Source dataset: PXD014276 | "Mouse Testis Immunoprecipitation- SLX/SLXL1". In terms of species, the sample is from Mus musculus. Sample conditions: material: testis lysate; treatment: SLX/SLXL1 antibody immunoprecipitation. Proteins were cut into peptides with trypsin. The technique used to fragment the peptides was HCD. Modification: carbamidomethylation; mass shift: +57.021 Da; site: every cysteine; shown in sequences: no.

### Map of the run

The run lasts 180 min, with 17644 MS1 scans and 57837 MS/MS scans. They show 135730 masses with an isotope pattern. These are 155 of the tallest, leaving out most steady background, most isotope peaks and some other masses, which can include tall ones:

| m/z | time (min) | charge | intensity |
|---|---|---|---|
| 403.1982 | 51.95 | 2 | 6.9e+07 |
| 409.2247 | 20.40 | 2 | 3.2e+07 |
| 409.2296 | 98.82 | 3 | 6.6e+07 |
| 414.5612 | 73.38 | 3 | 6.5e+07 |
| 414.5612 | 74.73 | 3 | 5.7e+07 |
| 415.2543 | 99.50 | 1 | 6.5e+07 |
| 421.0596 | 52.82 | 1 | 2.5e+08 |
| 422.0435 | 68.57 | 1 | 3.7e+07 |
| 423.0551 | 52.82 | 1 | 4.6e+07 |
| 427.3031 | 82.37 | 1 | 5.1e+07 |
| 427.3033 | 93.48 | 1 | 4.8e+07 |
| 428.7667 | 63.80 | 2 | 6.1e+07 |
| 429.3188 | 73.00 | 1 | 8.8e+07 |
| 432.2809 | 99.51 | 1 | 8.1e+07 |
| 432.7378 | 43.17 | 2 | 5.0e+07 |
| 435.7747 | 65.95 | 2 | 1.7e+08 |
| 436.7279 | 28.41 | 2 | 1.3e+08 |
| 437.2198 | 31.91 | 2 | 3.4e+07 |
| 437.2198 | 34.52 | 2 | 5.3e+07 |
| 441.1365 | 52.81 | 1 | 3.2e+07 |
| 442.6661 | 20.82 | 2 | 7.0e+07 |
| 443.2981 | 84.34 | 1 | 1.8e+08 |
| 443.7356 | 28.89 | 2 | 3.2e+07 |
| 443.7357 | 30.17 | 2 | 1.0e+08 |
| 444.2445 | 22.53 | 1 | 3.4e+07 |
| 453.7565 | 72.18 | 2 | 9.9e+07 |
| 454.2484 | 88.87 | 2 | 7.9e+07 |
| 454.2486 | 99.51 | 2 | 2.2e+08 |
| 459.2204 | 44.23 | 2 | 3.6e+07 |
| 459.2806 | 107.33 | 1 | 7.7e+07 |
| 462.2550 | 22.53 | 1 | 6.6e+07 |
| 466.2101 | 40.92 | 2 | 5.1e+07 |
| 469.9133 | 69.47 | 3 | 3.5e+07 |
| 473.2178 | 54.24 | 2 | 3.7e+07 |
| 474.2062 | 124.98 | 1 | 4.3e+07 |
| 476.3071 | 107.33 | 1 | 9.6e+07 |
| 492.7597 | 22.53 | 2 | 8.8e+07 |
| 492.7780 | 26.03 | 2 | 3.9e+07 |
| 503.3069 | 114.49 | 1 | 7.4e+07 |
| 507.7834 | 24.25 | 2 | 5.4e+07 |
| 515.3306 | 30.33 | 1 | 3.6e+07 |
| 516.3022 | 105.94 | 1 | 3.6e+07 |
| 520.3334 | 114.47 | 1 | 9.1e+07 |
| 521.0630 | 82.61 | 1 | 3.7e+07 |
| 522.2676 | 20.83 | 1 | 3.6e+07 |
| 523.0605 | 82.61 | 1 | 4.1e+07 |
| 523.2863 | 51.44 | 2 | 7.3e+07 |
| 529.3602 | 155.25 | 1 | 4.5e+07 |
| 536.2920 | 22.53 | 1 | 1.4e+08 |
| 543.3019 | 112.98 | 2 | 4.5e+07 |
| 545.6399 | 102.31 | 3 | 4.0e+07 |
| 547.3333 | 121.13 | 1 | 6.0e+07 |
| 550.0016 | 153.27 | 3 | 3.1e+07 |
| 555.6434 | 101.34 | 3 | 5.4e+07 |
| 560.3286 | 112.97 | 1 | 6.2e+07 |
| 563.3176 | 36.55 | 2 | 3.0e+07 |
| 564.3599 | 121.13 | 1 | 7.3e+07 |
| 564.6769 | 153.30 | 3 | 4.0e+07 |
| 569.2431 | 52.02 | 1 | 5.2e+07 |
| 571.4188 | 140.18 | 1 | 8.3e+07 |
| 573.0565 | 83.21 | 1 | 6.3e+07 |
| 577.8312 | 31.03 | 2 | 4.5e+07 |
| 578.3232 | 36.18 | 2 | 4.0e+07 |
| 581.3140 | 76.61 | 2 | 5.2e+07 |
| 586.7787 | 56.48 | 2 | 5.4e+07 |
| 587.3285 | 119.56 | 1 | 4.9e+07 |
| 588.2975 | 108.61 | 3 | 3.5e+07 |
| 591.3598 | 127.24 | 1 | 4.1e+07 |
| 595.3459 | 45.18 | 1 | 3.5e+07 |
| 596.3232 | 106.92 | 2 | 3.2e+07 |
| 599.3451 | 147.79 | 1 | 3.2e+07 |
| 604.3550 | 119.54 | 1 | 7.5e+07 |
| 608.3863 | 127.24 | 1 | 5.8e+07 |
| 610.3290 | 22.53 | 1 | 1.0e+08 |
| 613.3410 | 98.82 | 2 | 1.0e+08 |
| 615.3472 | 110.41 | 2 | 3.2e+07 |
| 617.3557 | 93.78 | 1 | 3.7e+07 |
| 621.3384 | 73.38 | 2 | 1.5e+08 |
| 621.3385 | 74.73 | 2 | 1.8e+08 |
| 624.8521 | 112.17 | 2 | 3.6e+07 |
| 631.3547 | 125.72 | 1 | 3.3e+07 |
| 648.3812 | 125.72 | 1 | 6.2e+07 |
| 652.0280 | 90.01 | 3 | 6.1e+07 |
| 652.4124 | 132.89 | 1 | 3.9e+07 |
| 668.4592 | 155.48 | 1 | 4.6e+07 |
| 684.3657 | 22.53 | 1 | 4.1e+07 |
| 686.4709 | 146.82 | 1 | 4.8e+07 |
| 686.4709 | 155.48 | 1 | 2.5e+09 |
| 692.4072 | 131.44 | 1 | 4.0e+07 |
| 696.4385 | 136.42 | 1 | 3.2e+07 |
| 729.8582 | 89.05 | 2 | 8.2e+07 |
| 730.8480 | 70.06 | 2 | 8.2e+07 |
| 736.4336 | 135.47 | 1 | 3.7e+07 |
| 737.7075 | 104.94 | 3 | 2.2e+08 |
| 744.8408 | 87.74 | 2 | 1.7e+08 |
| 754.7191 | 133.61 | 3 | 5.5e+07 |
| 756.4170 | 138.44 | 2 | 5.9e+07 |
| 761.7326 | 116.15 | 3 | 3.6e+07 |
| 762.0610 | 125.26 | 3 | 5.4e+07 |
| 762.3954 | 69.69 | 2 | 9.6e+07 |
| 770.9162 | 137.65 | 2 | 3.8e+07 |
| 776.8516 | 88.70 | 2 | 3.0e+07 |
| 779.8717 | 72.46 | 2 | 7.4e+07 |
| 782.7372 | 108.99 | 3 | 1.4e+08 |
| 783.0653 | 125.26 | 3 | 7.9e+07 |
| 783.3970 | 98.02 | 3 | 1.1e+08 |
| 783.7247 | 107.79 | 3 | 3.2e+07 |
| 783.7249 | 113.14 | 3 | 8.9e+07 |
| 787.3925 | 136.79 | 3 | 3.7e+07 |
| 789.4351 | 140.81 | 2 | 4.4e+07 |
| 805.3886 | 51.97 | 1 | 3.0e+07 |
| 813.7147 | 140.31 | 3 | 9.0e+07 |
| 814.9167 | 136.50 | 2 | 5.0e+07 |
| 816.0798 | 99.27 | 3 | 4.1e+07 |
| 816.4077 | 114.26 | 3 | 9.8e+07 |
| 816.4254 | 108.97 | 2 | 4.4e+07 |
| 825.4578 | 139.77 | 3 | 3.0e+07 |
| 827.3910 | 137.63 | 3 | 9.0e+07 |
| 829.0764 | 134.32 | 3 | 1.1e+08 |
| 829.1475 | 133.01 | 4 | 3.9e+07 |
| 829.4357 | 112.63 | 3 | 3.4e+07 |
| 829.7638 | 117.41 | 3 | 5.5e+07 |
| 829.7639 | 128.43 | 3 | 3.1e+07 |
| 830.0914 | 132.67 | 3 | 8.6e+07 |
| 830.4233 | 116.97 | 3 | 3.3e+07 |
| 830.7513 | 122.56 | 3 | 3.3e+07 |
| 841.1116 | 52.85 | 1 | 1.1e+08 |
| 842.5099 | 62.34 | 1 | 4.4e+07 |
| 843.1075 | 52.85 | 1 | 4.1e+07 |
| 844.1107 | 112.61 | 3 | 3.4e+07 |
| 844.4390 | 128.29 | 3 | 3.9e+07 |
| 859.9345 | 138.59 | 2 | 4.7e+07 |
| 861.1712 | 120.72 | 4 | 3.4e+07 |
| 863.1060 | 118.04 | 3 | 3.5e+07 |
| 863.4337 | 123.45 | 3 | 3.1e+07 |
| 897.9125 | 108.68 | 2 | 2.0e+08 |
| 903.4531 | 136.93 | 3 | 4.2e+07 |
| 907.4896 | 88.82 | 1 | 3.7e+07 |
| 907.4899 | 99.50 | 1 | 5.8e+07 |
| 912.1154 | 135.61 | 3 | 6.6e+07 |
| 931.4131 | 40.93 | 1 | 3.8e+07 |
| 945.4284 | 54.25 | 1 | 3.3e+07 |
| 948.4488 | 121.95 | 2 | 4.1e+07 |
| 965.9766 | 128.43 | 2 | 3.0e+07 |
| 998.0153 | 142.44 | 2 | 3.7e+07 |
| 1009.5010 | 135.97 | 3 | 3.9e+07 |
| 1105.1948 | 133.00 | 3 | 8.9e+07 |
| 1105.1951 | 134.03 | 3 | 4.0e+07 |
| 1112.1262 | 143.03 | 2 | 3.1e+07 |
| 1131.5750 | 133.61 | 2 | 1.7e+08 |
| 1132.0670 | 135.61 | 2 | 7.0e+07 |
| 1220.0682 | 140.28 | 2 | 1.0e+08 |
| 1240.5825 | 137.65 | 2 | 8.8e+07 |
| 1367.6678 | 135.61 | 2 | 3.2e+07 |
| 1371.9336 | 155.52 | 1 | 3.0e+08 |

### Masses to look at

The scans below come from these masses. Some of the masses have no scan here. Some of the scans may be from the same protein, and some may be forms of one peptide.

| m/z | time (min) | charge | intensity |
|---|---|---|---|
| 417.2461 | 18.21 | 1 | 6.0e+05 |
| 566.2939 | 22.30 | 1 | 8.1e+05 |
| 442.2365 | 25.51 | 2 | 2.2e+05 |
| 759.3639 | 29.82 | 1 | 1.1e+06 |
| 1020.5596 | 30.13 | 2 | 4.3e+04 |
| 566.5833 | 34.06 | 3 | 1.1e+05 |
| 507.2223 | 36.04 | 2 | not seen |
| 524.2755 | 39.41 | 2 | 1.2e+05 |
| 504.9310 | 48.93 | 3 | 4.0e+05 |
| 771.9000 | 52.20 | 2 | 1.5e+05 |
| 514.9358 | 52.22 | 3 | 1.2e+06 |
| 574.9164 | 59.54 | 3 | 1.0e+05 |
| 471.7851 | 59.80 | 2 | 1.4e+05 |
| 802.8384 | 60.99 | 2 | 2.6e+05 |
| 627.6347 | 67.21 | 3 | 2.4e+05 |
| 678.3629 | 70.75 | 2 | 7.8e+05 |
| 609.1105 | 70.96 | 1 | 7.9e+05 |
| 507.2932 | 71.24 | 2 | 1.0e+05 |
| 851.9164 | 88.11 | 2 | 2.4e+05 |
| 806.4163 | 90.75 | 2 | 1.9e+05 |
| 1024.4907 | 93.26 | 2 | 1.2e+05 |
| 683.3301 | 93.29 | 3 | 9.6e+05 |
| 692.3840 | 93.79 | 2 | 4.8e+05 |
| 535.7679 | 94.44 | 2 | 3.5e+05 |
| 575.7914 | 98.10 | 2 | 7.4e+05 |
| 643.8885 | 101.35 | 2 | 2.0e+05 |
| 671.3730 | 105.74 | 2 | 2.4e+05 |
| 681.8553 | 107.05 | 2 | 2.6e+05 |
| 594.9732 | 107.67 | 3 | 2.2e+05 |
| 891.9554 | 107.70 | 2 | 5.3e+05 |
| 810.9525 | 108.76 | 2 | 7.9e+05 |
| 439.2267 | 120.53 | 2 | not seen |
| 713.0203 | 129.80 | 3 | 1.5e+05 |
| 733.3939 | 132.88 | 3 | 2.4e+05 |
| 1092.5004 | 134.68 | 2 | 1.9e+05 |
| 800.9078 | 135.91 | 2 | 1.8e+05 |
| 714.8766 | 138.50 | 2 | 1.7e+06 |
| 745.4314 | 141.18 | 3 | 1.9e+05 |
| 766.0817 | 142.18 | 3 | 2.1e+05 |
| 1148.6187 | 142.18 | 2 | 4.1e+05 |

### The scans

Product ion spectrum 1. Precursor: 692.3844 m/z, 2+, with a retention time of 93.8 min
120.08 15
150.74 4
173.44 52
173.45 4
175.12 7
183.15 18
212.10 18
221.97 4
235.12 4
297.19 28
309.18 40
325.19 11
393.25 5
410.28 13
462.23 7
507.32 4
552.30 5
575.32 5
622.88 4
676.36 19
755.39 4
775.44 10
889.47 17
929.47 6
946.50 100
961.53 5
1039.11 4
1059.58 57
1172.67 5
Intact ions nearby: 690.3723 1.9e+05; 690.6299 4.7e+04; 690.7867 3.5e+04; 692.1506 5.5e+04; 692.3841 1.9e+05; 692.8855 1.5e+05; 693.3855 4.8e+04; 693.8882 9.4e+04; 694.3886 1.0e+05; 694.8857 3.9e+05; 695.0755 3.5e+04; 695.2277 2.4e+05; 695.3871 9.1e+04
ID: GGPILGNVTISAER (99%)
Protein: Mitotic-spindle organizing protein 2 (Mzt2, Q9CQ25)
Peak assignments: 175.12 [y1+] | 212.10 [b3+] | 297.19 [a4+] | 325.19 [b4+] | 462.23 [y4+] | 575.32 [y5+] | 676.36 [y6+] | 775.44 [y7+] | 889.47 [y8+] | 929.47 [y9-NH3+] | 946.50 [y9+] | 1059.58 [y10+] | 1172.67 [y11+]

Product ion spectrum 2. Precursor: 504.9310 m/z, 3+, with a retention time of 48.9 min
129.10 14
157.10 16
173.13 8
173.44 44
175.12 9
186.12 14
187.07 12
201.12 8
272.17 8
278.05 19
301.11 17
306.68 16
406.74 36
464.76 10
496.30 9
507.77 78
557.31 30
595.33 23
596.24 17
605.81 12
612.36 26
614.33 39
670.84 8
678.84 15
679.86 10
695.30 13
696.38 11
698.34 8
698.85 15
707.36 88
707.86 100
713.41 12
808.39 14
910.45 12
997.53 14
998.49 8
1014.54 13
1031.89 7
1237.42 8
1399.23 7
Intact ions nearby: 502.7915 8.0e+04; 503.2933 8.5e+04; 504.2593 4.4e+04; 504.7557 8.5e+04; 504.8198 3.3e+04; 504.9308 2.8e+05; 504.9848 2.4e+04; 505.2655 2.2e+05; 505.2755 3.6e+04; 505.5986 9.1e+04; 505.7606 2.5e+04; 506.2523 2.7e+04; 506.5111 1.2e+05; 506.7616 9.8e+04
ID: VGENVSDVTPSRPR (99%)
Protein: Gamma-tubulin complex component 6 (Tubgcp6, G5E8P0)
Peak assignments: 129.10 [a2+] | 157.10 [b2+] | 173.13 [internal-VT-CO] | 175.12 [y1+] | 187.07 [internal-GE] | 201.12 [internal-VT] | 272.17 [y2+] | 301.11 [internal-GEN] | 306.68 [y5++] | 406.74 [y7++] | 507.77 [y9++] | 557.31 [y10++] | 595.33 [y5-NH3+] | 605.81 [y11-NH3++] | 612.36 [y5+] | 614.33 [y11++] | 678.84 [y12++] | 696.38 [y6-NH3+] | 698.34 [y13-H2O++] | 698.85 [y13-NH3++] | 707.36 [y13++] | 707.86 [y13++ iso1] | 713.41 [y6+] | 998.49 [b10+] | 1014.54 [y9+]

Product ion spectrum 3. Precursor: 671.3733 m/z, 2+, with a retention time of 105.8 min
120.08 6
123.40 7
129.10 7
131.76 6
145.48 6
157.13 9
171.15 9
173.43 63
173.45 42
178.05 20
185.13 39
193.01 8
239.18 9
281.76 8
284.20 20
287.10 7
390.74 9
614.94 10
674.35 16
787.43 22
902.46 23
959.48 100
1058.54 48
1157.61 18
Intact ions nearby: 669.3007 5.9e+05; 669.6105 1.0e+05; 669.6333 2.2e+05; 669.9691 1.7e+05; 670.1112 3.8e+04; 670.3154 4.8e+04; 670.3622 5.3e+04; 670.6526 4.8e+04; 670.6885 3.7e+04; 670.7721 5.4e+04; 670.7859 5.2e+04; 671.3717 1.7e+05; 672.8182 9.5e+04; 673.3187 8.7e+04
ID: LAVVGDLEEIQR (99%)
Protein: Gamma-tubulin complex component 6 (Tubgcp6, G5E8P0)
Peak assignments: 157.13 [a2+] | 185.13 [b2+] | 284.20 [b3+] | 674.35 [y5+] | 787.43 [y6+] | 902.46 [y7+] | 959.48 [y8+] | 1058.54 [y9+] | 1157.61 [y10+]

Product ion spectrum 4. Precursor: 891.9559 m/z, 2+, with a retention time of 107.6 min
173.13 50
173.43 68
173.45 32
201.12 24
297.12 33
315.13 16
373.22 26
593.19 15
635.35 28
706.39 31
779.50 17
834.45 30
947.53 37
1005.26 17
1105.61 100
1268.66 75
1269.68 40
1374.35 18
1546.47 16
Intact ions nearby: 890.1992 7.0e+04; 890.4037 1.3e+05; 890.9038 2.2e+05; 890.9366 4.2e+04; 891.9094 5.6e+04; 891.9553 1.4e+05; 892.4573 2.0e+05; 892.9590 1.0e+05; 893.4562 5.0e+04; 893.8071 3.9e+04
ID: SIEGQYGTLQAYVTPR (99%)
Protein: BBSome complex member BBS7 (Bbs7, Q8K2G4)
Peak assignments: 173.13 [a2+] | 201.12 [b2+] | 297.12 [internal-EGQ-H2O] | 315.13 [internal-EGQ] | 373.22 [y3+] | 635.35 [y5+] | 706.39 [y6+] | 834.45 [y7+] | 947.53 [y8+] | 1268.66 [y11+]

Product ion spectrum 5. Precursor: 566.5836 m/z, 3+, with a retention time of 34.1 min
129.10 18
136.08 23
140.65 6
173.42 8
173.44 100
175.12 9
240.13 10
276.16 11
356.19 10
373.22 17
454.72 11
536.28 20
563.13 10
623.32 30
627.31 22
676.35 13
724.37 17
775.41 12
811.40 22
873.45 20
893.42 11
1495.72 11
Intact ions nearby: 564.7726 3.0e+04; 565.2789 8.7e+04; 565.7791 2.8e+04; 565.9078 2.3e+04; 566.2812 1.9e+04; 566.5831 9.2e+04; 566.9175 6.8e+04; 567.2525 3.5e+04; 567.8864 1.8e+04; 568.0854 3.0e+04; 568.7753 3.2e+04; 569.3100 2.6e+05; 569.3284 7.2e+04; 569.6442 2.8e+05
ID: CTTHHSYSTSYPTR (99%)
Protein: Coiled-coil domain-containing protein 54 (Ccdc54, Q9DAL3)
Peak assignments: 136.08 [Y immonium] | 175.12 [y1+] | 356.19 [y3-NH3+] | 373.22 [y3+] | 536.28 [y4+] | 623.32 [y5+] | 724.37 [y6+] | 811.40 [y7+]

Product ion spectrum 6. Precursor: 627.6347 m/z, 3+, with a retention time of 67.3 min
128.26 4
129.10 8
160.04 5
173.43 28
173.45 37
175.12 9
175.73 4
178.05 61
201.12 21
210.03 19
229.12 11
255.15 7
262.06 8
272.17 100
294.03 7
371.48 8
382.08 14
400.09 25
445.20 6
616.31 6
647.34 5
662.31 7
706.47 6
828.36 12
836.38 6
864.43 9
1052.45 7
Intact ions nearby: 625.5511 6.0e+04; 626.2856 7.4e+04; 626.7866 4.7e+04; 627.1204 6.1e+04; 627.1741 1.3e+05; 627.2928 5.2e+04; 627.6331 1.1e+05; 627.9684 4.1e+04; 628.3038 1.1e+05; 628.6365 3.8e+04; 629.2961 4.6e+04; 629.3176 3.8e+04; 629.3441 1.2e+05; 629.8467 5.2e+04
ID: VEDTISEDKFTQTDPR (90%)
Protein: Tip-associated protein (Nxf3, Q4ZGD9)
Peak assignments: 175.12 [y1+] | 201.12 [a2+] | 229.12 [b2+] | 255.15 [y2-NH3+] | 272.17 [y2+] | 445.20 [b4+] | 616.31 [y5+] | 662.31 [y11++] | 864.43 [y7+]

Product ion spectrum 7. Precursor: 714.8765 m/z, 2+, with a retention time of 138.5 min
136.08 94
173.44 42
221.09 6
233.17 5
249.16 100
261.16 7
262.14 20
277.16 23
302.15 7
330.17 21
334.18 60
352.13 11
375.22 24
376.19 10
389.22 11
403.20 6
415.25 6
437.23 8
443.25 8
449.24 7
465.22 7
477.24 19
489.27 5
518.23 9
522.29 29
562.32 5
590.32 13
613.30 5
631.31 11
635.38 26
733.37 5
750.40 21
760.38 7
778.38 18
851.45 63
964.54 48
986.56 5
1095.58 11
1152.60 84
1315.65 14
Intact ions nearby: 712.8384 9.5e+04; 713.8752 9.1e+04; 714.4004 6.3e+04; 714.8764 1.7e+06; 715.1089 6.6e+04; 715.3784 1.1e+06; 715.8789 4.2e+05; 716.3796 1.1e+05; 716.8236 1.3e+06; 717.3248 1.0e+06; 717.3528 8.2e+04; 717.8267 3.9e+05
ID: LYGMITDLFIDK (99%)
Protein: BBSome complex member BBS7 (Bbs7, Q8K2G4)
Peak assignments: 136.08 [Y immonium] | 221.09 [internal-YG] | 233.17 [internal-LF-CO] | 249.16 [a2+] | 261.16 [internal-LF] | 262.14 [y2+] | 277.16 [b2+] | 302.15 [internal-GMI] | 330.17 [internal-ITD] | 334.18 [b3+] | 352.13 [internal-YGM] | 375.22 [y3+] | 376.19 [internal-DLF] | 403.20 [internal-GMIT] | 443.25 [internal-ITDL] | 465.22 [b4+] | 477.24 [internal-TDLF] | 489.27 [internal-DLFI] | 522.29 [y4+] | 635.38 [y5+] | 750.40 [y6+] | 851.45 [y7+] | 964.54 [y8+] | 1095.58 [y9+] | 1152.60 [y10+]

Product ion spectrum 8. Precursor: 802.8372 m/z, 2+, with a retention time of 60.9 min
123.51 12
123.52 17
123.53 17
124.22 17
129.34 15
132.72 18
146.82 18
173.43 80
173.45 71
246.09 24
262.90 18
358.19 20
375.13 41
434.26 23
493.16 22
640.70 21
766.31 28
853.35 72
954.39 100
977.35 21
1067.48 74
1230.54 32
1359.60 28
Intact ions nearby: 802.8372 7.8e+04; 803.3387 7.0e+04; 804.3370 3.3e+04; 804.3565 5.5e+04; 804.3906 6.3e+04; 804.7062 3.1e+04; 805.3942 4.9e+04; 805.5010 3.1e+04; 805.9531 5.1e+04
ID: MNEYLTSTSECNR (99%)
Protein: Isoform 4 of Zinc finger CCCH domain-containing protein 14 (Zc3h14, Q8BJ05-4)
Peak assignments: 246.09 [b2+] | 375.13 [b3+] | 766.31 [y6+] | 853.35 [y7+] | 954.39 [y8+] | 1067.48 [y9+] | 1230.54 [y10+] | 1359.60 [y11+]

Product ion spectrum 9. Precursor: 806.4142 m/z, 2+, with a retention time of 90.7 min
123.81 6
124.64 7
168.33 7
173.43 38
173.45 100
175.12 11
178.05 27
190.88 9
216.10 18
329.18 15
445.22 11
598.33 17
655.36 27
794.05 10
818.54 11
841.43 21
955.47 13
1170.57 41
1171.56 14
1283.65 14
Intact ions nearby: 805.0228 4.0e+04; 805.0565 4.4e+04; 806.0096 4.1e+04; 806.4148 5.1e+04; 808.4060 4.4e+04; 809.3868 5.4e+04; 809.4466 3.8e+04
ID: SQLISQNWGPATGPR (99%)
Protein: Gamma-tubulin complex component 6 (Tubgcp6, G5E8P0)
Peak assignments: 175.12 [y1+] | 216.10 [b2+] | 329.18 [b3+] | 598.33 [y6+] | 655.36 [y7+] | 841.43 [y8+] | 955.47 [y9+] | 1170.57 [y11+] | 1283.65 [b12+]

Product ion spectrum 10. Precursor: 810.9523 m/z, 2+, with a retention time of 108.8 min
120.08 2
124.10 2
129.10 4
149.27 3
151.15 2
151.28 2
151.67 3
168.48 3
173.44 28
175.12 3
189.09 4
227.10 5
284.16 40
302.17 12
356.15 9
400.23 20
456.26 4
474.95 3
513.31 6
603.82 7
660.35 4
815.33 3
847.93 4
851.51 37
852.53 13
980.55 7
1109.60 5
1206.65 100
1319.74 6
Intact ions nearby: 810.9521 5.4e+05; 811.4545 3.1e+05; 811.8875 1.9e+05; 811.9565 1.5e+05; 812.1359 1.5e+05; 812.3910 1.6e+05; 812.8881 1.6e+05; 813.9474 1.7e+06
ID: STILPEEPQIIPQR (99%)
Protein: Coiled-coil domain-containing protein 54 (Ccdc54, Q9DAL3)
Peak assignments: 175.12 [y1+] | 189.09 [b2+] | 227.10 [internal-PE] | 284.16 [b3-H2O+] | 302.17 [b3+] | 356.15 [internal-PEE] | 400.23 [y3+] | 513.31 [y4+] | 603.82 [y10++] | 851.51 [y7+] | 980.55 [y8+] | 1109.60 [y9+] | 1206.65 [y10+] | 1319.74 [y11+]

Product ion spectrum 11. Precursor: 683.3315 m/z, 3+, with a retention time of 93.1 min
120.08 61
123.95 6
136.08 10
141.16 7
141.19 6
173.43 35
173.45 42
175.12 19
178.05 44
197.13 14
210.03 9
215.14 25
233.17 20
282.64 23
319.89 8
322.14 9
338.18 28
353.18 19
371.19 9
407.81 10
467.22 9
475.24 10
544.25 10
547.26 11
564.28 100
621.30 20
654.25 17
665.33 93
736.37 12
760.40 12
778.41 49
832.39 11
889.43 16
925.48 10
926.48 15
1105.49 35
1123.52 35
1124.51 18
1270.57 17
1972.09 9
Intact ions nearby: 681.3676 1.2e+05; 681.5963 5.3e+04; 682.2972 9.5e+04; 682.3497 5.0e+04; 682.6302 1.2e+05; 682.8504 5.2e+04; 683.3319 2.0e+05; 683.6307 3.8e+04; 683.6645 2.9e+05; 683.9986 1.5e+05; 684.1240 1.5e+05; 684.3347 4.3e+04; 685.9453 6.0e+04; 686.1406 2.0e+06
ID: ELQVHEGNTDFLTPEYR (99%)
Protein: BBSome complex member BBS7 (Bbs7, Q8K2G4)
Peak assignments: 120.08 [F immonium] | 136.08 [Y immonium] | 175.12 [y1+] | 215.14 [a2+] | 282.64 [y4++] | 338.18 [y2+] | 353.18 [b3-H2O+] | 371.19 [b3+] | 467.22 [y3+] | 547.26 [y4-NH3+] | 564.28 [y4+] | 665.33 [y5+] | 736.37 [b6+] | 760.40 [y6-H2O+] | 778.41 [y6+] | 889.43 [b8-H2O+] | 925.48 [y7+] | 1105.49 [b10-H2O+] | 1123.52 [b10+] | 1124.51 [y9-NH3+] | 1270.57 [b11+]

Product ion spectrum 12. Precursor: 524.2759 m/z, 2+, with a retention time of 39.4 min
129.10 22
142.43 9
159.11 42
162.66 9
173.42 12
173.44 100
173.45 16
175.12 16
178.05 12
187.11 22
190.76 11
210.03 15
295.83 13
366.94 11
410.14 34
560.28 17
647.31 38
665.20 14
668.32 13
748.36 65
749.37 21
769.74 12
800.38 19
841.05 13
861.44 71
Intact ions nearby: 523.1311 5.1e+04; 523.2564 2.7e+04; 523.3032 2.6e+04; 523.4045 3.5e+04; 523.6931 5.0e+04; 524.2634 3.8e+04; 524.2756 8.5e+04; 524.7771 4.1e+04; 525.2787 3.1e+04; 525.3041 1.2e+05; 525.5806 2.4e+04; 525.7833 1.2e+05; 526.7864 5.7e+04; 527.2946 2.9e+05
ID: SVLTSQQER (99%)
Protein: Cilia- and flagella-associated protein 74 (Cfap74, Q3UY96)
Peak assignments: 159.11 [a2+] | 175.12 [y1+] | 187.11 [b2+] | 560.28 [y4+] | 647.31 [y5+] | 748.36 [y6+] | 861.44 [y7+]

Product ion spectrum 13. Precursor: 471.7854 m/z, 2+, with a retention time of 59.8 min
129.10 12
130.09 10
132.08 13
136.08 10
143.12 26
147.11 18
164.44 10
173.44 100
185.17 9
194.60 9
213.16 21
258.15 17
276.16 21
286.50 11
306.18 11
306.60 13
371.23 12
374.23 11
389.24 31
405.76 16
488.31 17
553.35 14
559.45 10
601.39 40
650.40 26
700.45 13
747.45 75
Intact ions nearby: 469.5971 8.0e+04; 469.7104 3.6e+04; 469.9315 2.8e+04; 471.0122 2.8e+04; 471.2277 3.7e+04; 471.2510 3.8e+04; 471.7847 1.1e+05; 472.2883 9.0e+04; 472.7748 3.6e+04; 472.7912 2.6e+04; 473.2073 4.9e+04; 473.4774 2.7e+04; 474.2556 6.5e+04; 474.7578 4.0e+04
ID: NQVIVIEK (99%)
Protein: Coiled-coil domain containing 112 (Ccdc112, D3Z1J2)
Peak assignments: 129.10 [y1-H2O+] | 130.09 [y1-NH3+] | 147.11 [y1+] | 258.15 [y2-H2O+] | 276.16 [y2+] | 371.23 [y3-H2O+] | 389.24 [y3+] | 405.76 [y7-H2O++] | 488.31 [y4+] | 601.39 [y5+] | 700.45 [y6+]

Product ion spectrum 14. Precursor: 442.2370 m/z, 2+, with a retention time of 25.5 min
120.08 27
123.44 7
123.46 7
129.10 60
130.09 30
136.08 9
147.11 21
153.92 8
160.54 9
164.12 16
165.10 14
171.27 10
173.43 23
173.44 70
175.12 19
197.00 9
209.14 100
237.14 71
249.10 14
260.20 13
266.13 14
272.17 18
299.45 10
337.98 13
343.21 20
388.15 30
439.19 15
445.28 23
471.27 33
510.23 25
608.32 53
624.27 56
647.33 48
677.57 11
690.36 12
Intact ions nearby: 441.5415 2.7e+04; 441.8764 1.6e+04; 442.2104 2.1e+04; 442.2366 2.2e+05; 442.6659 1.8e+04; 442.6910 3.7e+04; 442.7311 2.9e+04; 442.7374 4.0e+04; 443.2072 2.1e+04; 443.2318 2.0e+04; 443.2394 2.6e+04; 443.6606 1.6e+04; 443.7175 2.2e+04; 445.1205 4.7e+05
ID: HVSDANIK (98%)
Protein: Gamma-tubulin complex component 6 (Tubgcp6, G5E8P0)
Peak assignments: 129.10 [y1-H2O+] | 130.09 [y1-NH3+] | 147.11 [y1+] | 209.14 [a2+] | 237.14 [b2+] | 260.20 [y2+] | 388.15 [internal-SDAN] | 439.19 [b4+] | 445.28 [y4+] | 510.23 [b5+] | 624.27 [b6+] | 647.33 [y6+]

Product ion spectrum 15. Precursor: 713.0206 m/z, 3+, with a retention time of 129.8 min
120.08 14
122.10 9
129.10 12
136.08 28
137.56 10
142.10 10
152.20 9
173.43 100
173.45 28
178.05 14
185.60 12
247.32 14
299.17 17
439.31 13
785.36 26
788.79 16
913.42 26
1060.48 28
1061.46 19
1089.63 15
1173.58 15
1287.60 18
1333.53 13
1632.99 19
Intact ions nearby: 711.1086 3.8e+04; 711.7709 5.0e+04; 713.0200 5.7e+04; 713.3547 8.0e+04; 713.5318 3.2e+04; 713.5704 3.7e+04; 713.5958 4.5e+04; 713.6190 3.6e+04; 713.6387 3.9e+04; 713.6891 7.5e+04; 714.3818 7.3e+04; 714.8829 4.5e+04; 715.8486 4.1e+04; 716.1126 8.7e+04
ID: VAYNALFANLFQEDTHQR (90%)
Protein: Gamma-tubulin complex component 6 (Tubgcp6, G5E8P0)
Peak assignments: 120.08 [F immonium] | 136.08 [Y immonium] | 299.17 [internal-NAL] | 785.36 [y6+] | 913.42 [y7+] | 1060.48 [y8+] | 1173.58 [y9+] | 1287.60 [y10+]

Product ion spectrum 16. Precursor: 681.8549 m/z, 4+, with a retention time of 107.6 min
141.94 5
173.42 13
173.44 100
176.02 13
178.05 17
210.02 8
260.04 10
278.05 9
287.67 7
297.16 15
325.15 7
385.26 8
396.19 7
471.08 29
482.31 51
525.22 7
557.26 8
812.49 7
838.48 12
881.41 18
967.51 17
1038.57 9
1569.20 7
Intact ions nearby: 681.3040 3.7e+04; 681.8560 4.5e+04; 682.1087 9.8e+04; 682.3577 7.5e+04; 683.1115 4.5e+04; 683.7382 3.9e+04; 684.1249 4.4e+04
ID: no peptide assigned

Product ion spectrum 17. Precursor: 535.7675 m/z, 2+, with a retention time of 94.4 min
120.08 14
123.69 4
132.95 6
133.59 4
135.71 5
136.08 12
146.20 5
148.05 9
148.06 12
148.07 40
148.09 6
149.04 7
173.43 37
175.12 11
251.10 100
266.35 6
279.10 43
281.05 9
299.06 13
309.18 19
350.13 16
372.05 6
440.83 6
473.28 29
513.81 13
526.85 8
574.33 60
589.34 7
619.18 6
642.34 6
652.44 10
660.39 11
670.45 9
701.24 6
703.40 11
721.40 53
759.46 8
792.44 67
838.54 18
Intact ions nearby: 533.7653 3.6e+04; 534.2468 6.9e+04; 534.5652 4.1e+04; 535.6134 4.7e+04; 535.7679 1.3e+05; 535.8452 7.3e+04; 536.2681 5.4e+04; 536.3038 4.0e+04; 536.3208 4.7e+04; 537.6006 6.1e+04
ID: DYAFTGAIGR (99%)
Protein: Coiled-coil domain-containing protein 54 (Ccdc54, Q9DAL3)
Peak assignments: 120.08 [F immonium] | 136.08 [Y immonium] | 175.12 [y1+] | 251.10 [a2+] | 279.10 [b2+] | 350.13 [b3+] | 473.28 [y5+] | 574.33 [y6+] | 703.40 [y7-H2O+] | 721.40 [y7+] | 792.44 [y8+]

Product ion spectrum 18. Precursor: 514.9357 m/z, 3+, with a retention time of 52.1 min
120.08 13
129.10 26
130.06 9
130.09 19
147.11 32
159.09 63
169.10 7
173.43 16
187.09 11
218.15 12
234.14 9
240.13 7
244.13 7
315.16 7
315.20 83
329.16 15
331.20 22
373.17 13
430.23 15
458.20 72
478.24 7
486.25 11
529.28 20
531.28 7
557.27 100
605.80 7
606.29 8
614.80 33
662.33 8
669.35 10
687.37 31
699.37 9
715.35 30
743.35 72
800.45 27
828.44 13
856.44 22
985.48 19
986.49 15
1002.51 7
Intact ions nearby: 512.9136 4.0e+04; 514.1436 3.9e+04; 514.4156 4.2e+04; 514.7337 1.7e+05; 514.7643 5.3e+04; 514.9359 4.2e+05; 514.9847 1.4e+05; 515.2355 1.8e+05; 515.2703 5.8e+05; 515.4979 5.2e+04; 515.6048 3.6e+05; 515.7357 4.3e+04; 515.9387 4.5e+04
ID: RGDEVWIEKDPAK (99%)
Protein: Complement C1q subcomponent subunit A (C1qa, P98086)
Peak assignments: 129.10 [y1-H2O+] | 130.09 [y1-NH3+] | 147.11 [y1+] | 159.09 [W immonium] | 169.10 [internal-PA] | 218.15 [y2+] | 244.13 [internal-KD] | 315.20 [y3+] | 329.16 [b3+] | 373.17 [internal-EKD] | 430.23 [y4+] | 458.20 [b4+] | 486.25 [internal-IEKD] | 529.28 [a5+] | 557.27 [b5+] | 605.80 [b10-H2O++] | 606.29 [b10-NH3++] | 614.80 [b10++] | 669.35 [y6-H2O+] | 687.37 [y6+] | 715.35 [a6+] | 743.35 [b6+] | 800.45 [y7+] | 828.44 [a7+] | 856.44 [b7+] | 985.48 [b8+]

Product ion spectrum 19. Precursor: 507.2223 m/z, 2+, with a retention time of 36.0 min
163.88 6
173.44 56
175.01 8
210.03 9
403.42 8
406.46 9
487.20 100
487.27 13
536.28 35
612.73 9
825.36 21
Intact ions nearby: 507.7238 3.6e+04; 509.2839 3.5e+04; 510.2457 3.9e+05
ID: TSCEPYTR (90%)
Protein: Gamma-tubulin complex component 6 (Tubgcp6, G5E8P0)
Peak assignments: 536.28 [y4+] | 825.36 [y6+]

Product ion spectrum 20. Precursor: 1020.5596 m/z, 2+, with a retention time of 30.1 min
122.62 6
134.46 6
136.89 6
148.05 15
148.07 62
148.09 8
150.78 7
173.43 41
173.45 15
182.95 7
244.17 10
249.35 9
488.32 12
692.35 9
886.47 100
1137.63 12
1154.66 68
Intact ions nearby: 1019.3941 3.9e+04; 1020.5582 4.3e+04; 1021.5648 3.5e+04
ID: PKAHVTHNLRPEGDVTLR (60%) or anything else (40%)
Protein: MHC class II antigen K (H2-K1, A0A2Z4T321), if the peptide is right
Peak assignments: 488.32 [y4+] | 886.47 [y8+] | 1137.63 [b10-NH3+] | 1154.66 [b10+]

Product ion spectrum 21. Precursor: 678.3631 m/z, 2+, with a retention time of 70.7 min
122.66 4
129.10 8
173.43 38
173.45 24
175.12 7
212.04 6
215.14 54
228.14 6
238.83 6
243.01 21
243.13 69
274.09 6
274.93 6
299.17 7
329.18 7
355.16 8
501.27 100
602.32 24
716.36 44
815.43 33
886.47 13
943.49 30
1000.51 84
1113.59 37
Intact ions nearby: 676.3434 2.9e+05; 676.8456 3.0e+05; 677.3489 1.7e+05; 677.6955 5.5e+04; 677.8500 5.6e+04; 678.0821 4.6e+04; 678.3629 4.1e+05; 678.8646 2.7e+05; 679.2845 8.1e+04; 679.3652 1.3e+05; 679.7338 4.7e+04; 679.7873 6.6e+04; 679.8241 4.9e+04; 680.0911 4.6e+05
ID: LELGGAVNTPQEK (99%)
Protein: BBSome complex member BBS7 (Bbs7, Q8K2G4)
Peak assignments: 129.10 [y1-H2O+] | 215.14 [a2+] | 228.14 [internal-LGG] | 243.13 [b2+] | 299.17 [internal-LGGA] | 355.16 [internal-PQE] | 501.27 [y4+] | 602.32 [y5+] | 716.36 [y6+] | 815.43 [y7+] | 886.47 [y8+] | 943.49 [y9+] | 1000.51 [y10+] | 1113.59 [y11+]

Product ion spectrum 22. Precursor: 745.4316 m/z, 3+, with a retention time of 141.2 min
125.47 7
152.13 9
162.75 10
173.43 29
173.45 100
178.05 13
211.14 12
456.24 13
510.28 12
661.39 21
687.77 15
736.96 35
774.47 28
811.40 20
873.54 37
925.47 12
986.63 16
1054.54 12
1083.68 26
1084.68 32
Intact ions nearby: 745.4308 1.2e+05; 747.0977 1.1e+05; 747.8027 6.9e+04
ID: LGAGQTPGELLNPLVLNSILSK (90%)
Protein: Gamma-tubulin complex component 6 (Tubgcp6, G5E8P0)
Peak assignments: 661.39 [y6+] | 774.47 [y7+] | 811.40 [b9+] | 873.54 [y8+] | 986.63 [y9+] | 1083.68 [y10+] | 1084.68 [y10+ iso1]

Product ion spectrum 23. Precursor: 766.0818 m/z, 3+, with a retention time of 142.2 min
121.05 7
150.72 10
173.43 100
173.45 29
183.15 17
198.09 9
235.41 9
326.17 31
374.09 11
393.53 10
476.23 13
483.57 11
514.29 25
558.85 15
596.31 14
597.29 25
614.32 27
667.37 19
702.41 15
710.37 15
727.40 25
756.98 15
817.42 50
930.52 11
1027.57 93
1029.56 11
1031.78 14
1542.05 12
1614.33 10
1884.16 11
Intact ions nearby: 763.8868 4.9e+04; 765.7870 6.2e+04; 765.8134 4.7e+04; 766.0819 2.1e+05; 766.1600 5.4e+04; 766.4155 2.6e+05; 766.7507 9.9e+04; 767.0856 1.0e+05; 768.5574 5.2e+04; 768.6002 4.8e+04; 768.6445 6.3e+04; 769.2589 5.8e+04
ID: TAIDNVLIQSDVPIDLLDVDK (90%)
Protein: BBSome complex member BBS7 (Bbs7, Q8K2G4)
Peak assignments: 326.17 [internal-PID] | 476.23 [y4+] | 514.29 [y9++] | 596.31 [b6-H2O+] | 597.29 [b6-NH3+] | 614.32 [b6+] | 667.37 [internal-PIDLLD] | 702.41 [y6+] | 710.37 [b7-NH3+] | 727.40 [b7+] | 817.42 [y7+] | 930.52 [y8+] | 1027.57 [y9+]

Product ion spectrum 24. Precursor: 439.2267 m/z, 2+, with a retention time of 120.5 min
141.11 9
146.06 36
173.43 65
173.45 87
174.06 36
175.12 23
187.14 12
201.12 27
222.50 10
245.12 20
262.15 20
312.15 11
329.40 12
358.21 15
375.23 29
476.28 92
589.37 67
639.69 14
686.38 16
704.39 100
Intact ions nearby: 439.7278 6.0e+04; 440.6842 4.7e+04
ID: [Acetyl]-MDLTLSR (99%)
Protein: BBSome complex member BBS7 (Bbs7, Q8K2G4)
Peak assignments: 146.06 [a1+] | 174.06 [b1+] | 175.12 [y1+] | 201.12 [internal-LS] | 245.12 [y2-NH3+] | 262.15 [y2+] | 358.21 [y3-NH3+] | 375.23 [y3+] | 476.28 [y4+] | 589.37 [y5+] | 686.38 [y6-H2O+] | 704.39 [y6+]

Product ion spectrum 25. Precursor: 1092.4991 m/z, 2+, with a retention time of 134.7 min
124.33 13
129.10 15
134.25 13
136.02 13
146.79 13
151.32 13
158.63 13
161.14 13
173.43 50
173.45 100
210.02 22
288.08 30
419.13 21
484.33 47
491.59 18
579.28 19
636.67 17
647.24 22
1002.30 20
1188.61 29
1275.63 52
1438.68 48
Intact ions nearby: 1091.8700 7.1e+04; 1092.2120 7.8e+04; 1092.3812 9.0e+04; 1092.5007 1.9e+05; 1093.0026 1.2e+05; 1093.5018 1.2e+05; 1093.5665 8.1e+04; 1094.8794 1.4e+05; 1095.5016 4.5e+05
ID: DDGMVEVYSFENANEPVLR (90%)
Protein: BBSome complex member BBS7 (Bbs7, Q8K2G4)
Peak assignments: 288.08 [b3+] | 419.13 [b4+] | 484.33 [y4+] | 647.24 [b6+] | 1188.61 [y10+] | 1275.63 [y11+] | 1438.68 [y12+]

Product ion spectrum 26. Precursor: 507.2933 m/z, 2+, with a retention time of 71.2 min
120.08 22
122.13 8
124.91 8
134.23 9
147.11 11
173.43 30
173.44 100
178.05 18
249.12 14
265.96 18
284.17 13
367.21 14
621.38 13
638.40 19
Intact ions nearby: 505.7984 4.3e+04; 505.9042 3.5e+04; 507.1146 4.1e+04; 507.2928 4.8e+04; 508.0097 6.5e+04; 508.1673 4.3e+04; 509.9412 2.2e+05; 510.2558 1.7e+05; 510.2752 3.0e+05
ID: EFVQLLHK (80%) or anything else (20%)
Protein: Coiled-coil domain-containing protein 54 (Ccdc54, Q9DAL3), if the peptide is right
Peak assignments: 120.08 [F immonium] | 147.11 [y1+] | 249.12 [a2+] | 284.17 [y2+] | 621.38 [y5-NH3+] | 638.40 [y5+]

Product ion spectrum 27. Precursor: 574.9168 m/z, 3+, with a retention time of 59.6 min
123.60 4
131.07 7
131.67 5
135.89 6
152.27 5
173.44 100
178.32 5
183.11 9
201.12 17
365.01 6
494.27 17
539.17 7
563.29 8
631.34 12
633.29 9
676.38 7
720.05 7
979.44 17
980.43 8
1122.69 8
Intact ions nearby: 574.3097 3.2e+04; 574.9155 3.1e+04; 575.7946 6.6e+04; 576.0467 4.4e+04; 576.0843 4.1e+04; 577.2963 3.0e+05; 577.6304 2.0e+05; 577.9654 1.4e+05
ID: EVDNSAQGCMHAFTR (60%) or anything else (40%)
Protein: Tip-associated protein (Nxf3, Q4ZGD9), if the peptide is right
Peak assignments: 201.12 [a2+] | 494.27 [y4+] | 631.34 [y5+] | 633.29 [y11++]

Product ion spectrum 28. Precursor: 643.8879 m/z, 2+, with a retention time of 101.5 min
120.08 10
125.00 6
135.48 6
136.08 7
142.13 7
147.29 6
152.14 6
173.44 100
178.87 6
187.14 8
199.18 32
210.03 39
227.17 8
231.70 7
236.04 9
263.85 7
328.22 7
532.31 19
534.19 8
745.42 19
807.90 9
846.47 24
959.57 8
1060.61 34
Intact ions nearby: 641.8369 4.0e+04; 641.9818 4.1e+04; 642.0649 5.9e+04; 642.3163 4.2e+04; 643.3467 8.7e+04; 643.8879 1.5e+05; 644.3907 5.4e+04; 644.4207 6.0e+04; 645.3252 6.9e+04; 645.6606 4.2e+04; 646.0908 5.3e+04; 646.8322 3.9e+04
ID: IITLTNVGGLGTK (90%)
Protein: Cilia- and flagella-associated protein 74 (Cfap74, Q3UY96)
Peak assignments: 199.18 [a2+] | 227.17 [b2+] | 328.22 [b3+] | 532.31 [y6+] | 745.42 [y8+] | 846.47 [y9+] | 959.57 [y10+] | 1060.61 [y11+]

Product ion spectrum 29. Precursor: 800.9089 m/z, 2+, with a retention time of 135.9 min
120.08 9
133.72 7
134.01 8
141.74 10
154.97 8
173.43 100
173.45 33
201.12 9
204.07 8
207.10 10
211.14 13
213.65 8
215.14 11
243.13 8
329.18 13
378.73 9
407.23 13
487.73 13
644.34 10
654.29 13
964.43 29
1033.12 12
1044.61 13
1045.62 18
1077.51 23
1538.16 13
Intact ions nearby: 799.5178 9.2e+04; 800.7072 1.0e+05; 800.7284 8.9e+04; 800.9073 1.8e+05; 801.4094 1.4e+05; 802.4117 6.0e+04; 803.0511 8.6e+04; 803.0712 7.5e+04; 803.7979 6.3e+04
ID: ELAPLLYFSCPYK (90%)
Protein: Protein virilizer homolog (Virma, A2AIV2)
Peak assignments: 120.08 [F immonium] | 215.14 [a2+] | 243.13 [b2+] | 407.23 [y3+] | 654.29 [y5+] | 964.43 [y7+] | 1077.51 [y8+]

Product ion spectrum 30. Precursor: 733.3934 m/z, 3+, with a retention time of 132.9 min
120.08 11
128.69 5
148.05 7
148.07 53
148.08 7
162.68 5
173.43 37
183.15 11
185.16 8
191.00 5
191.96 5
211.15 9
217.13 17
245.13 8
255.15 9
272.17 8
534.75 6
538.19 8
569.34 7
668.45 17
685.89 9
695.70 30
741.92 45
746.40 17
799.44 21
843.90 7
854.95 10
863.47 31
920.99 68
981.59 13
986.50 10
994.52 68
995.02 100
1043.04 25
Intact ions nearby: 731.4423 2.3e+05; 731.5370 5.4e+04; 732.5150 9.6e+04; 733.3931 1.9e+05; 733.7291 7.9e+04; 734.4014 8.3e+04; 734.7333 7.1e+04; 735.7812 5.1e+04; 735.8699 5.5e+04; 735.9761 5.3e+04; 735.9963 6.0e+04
ID: LPFDQDLMTRPTDLALVPR (99%)
Protein: Tip-associated protein (Nxf3, Q4ZGD9)
Peak assignments: 120.08 [F immonium] | 183.15 [a2+] | 211.15 [b2+] | 217.13 [internal-PF-CO] | 245.13 [internal-PF] | 255.15 [y2-NH3+] | 272.17 [y2+] | 569.34 [y10++] | 668.45 [y6+] | 695.70 [y18+++] | 741.92 [y13++] | 799.44 [y14++] | 854.95 [y15-NH3++] | 863.47 [y15++] | 920.99 [y16++] | 981.59 [y9+] | 994.52 [y17++] | 995.02 [y17++ iso1] | 1043.04 [y18++]

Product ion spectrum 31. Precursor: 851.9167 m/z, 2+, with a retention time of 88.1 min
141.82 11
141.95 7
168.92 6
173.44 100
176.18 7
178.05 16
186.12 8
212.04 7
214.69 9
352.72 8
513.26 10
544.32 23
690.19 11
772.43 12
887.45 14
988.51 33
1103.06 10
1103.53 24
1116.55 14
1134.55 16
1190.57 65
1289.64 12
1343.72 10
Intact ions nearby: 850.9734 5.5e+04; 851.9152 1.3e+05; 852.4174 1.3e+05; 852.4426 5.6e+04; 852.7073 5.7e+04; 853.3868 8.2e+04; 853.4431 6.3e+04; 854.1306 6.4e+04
ID: IGENVSDTDLDLQQR (99%)
Protein: Gamma-tubulin complex component 6 (Tubgcp6, G5E8P0)
Peak assignments: 513.26 [b5+] | 544.32 [y4+] | 772.43 [y6+] | 887.45 [y7+] | 988.51 [y8+] | 1103.53 [y9+] | 1190.57 [y10+] | 1289.64 [y11+]

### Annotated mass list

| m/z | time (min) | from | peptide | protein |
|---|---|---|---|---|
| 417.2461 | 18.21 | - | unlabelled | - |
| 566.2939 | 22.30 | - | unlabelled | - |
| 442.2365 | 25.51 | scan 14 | HVSDANIK | Tubgcp6 |
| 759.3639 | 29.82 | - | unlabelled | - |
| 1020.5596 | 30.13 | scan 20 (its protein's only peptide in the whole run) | PKAHVTHNLRPEGDVTLR (uncertain) | H2-K1, if the peptide is right (rests on one peptide) |
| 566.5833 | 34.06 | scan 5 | CTTHHSYSTSYPTR | Ccdc54 |
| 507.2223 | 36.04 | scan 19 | TSCEPYTR | Tubgcp6 |
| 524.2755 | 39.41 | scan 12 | SVLTSQQER | Cfap74 |
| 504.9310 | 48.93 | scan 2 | VGENVSDVTPSRPR | Tubgcp6 |
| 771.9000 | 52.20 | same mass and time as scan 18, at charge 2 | RGDEVWIEKDPAK | C1qa |
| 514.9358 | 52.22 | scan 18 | RGDEVWIEKDPAK | C1qa |
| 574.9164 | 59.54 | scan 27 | EVDNSAQGCMHAFTR (uncertain) | Nxf3, if the peptide is right |
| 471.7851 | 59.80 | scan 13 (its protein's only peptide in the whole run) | NQVIVIEK | Ccdc112 (rests on one peptide) |
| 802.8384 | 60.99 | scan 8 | MNEYLTSTSECNR | Zc3h14 |
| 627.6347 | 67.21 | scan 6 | VEDTISEDKFTQTDPR | Nxf3 |
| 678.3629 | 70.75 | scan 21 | LELGGAVNTPQEK | Bbs7 |
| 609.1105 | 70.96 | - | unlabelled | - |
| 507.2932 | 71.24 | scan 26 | EFVQLLHK (uncertain) | Ccdc54, if the peptide is right |
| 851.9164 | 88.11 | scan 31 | IGENVSDTDLDLQQR | Tubgcp6 |
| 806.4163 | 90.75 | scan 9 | SQLISQNWGPATGPR | Tubgcp6 |
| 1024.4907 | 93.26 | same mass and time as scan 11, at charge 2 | ELQVHEGNTDFLTPEYR | Bbs7 |
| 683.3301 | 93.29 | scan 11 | ELQVHEGNTDFLTPEYR | Bbs7 |
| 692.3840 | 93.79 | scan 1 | GGPILGNVTISAER | Mzt2 |
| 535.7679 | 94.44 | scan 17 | DYAFTGAIGR | Ccdc54 |
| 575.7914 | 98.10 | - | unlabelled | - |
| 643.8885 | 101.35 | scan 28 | IITLTNVGGLGTK | Cfap74 |
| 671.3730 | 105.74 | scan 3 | LAVVGDLEEIQR | Tubgcp6 |
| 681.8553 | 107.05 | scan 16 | unlabelled | - |
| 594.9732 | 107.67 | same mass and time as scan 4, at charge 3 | SIEGQYGTLQAYVTPR | Bbs7 |
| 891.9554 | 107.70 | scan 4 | SIEGQYGTLQAYVTPR | Bbs7 |
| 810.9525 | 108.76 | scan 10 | STILPEEPQIIPQR | Ccdc54 |
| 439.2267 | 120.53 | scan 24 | [Acetyl]-MDLTLSR | Bbs7 |
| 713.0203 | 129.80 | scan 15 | VAYNALFANLFQEDTHQR | Tubgcp6 |
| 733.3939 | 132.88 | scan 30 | LPFDQDLMTRPTDLALVPR | Nxf3 |
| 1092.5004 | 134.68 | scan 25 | DDGMVEVYSFENANEPVLR | Bbs7 |
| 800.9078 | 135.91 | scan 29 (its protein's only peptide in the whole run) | ELAPLLYFSCPYK | Virma (rests on one peptide) |
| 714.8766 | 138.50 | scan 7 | LYGMITDLFIDK | Bbs7 |
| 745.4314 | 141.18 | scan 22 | LGAGQTPGELLNPLVLNSILSK | Tubgcp6 |
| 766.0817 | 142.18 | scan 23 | TAIDNVLIQSDVPIDLLDVDK | Bbs7 |
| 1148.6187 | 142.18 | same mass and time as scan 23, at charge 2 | TAIDNVLIQSDVPIDLLDVDK | Bbs7 |

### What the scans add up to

- Scans 2, 3, 9, 14, 15, 19, 22 and 31: 8 peptides of Gamma-tubulin complex component 6 (Tubgcp6, G5E8P0). These scans cover residues 40-57, 526-533, 1043-1050, 1132-1145, 1213-1227, 1493-1514, 1650-1661 and 1699-1713 of its 1769 residues.
- Scans 4, 7, 11, 21, 23, 24 and 25: 7 peptides of BBSome complex member BBS7 (Bbs7, Q8K2G4). These scans cover residues 1-7, 69-81, 262-280, 402-422, 460-475, 631-647 and 670-681 of its 715 residues.
- Scans 5, 10 and 17: 3 peptides of Coiled-coil domain-containing protein 54 (Ccdc54, Q9DAL3). These scans cover residues 35-48 and 280-303 of its 329 residues. Scan 26 may belong here too.
- Scans 6 and 30: 2 peptides of Tip-associated protein (Nxf3, Q4ZGD9). These scans cover residues 200-218 and 537-552 of its 553 residues. Scan 27 may belong here too.
- Scans 12 and 28: 2 peptides of Cilia- and flagella-associated protein 74 (Cfap74, Q3UY96). These scans cover residues 405-413 and 636-648 of its 1578 residues.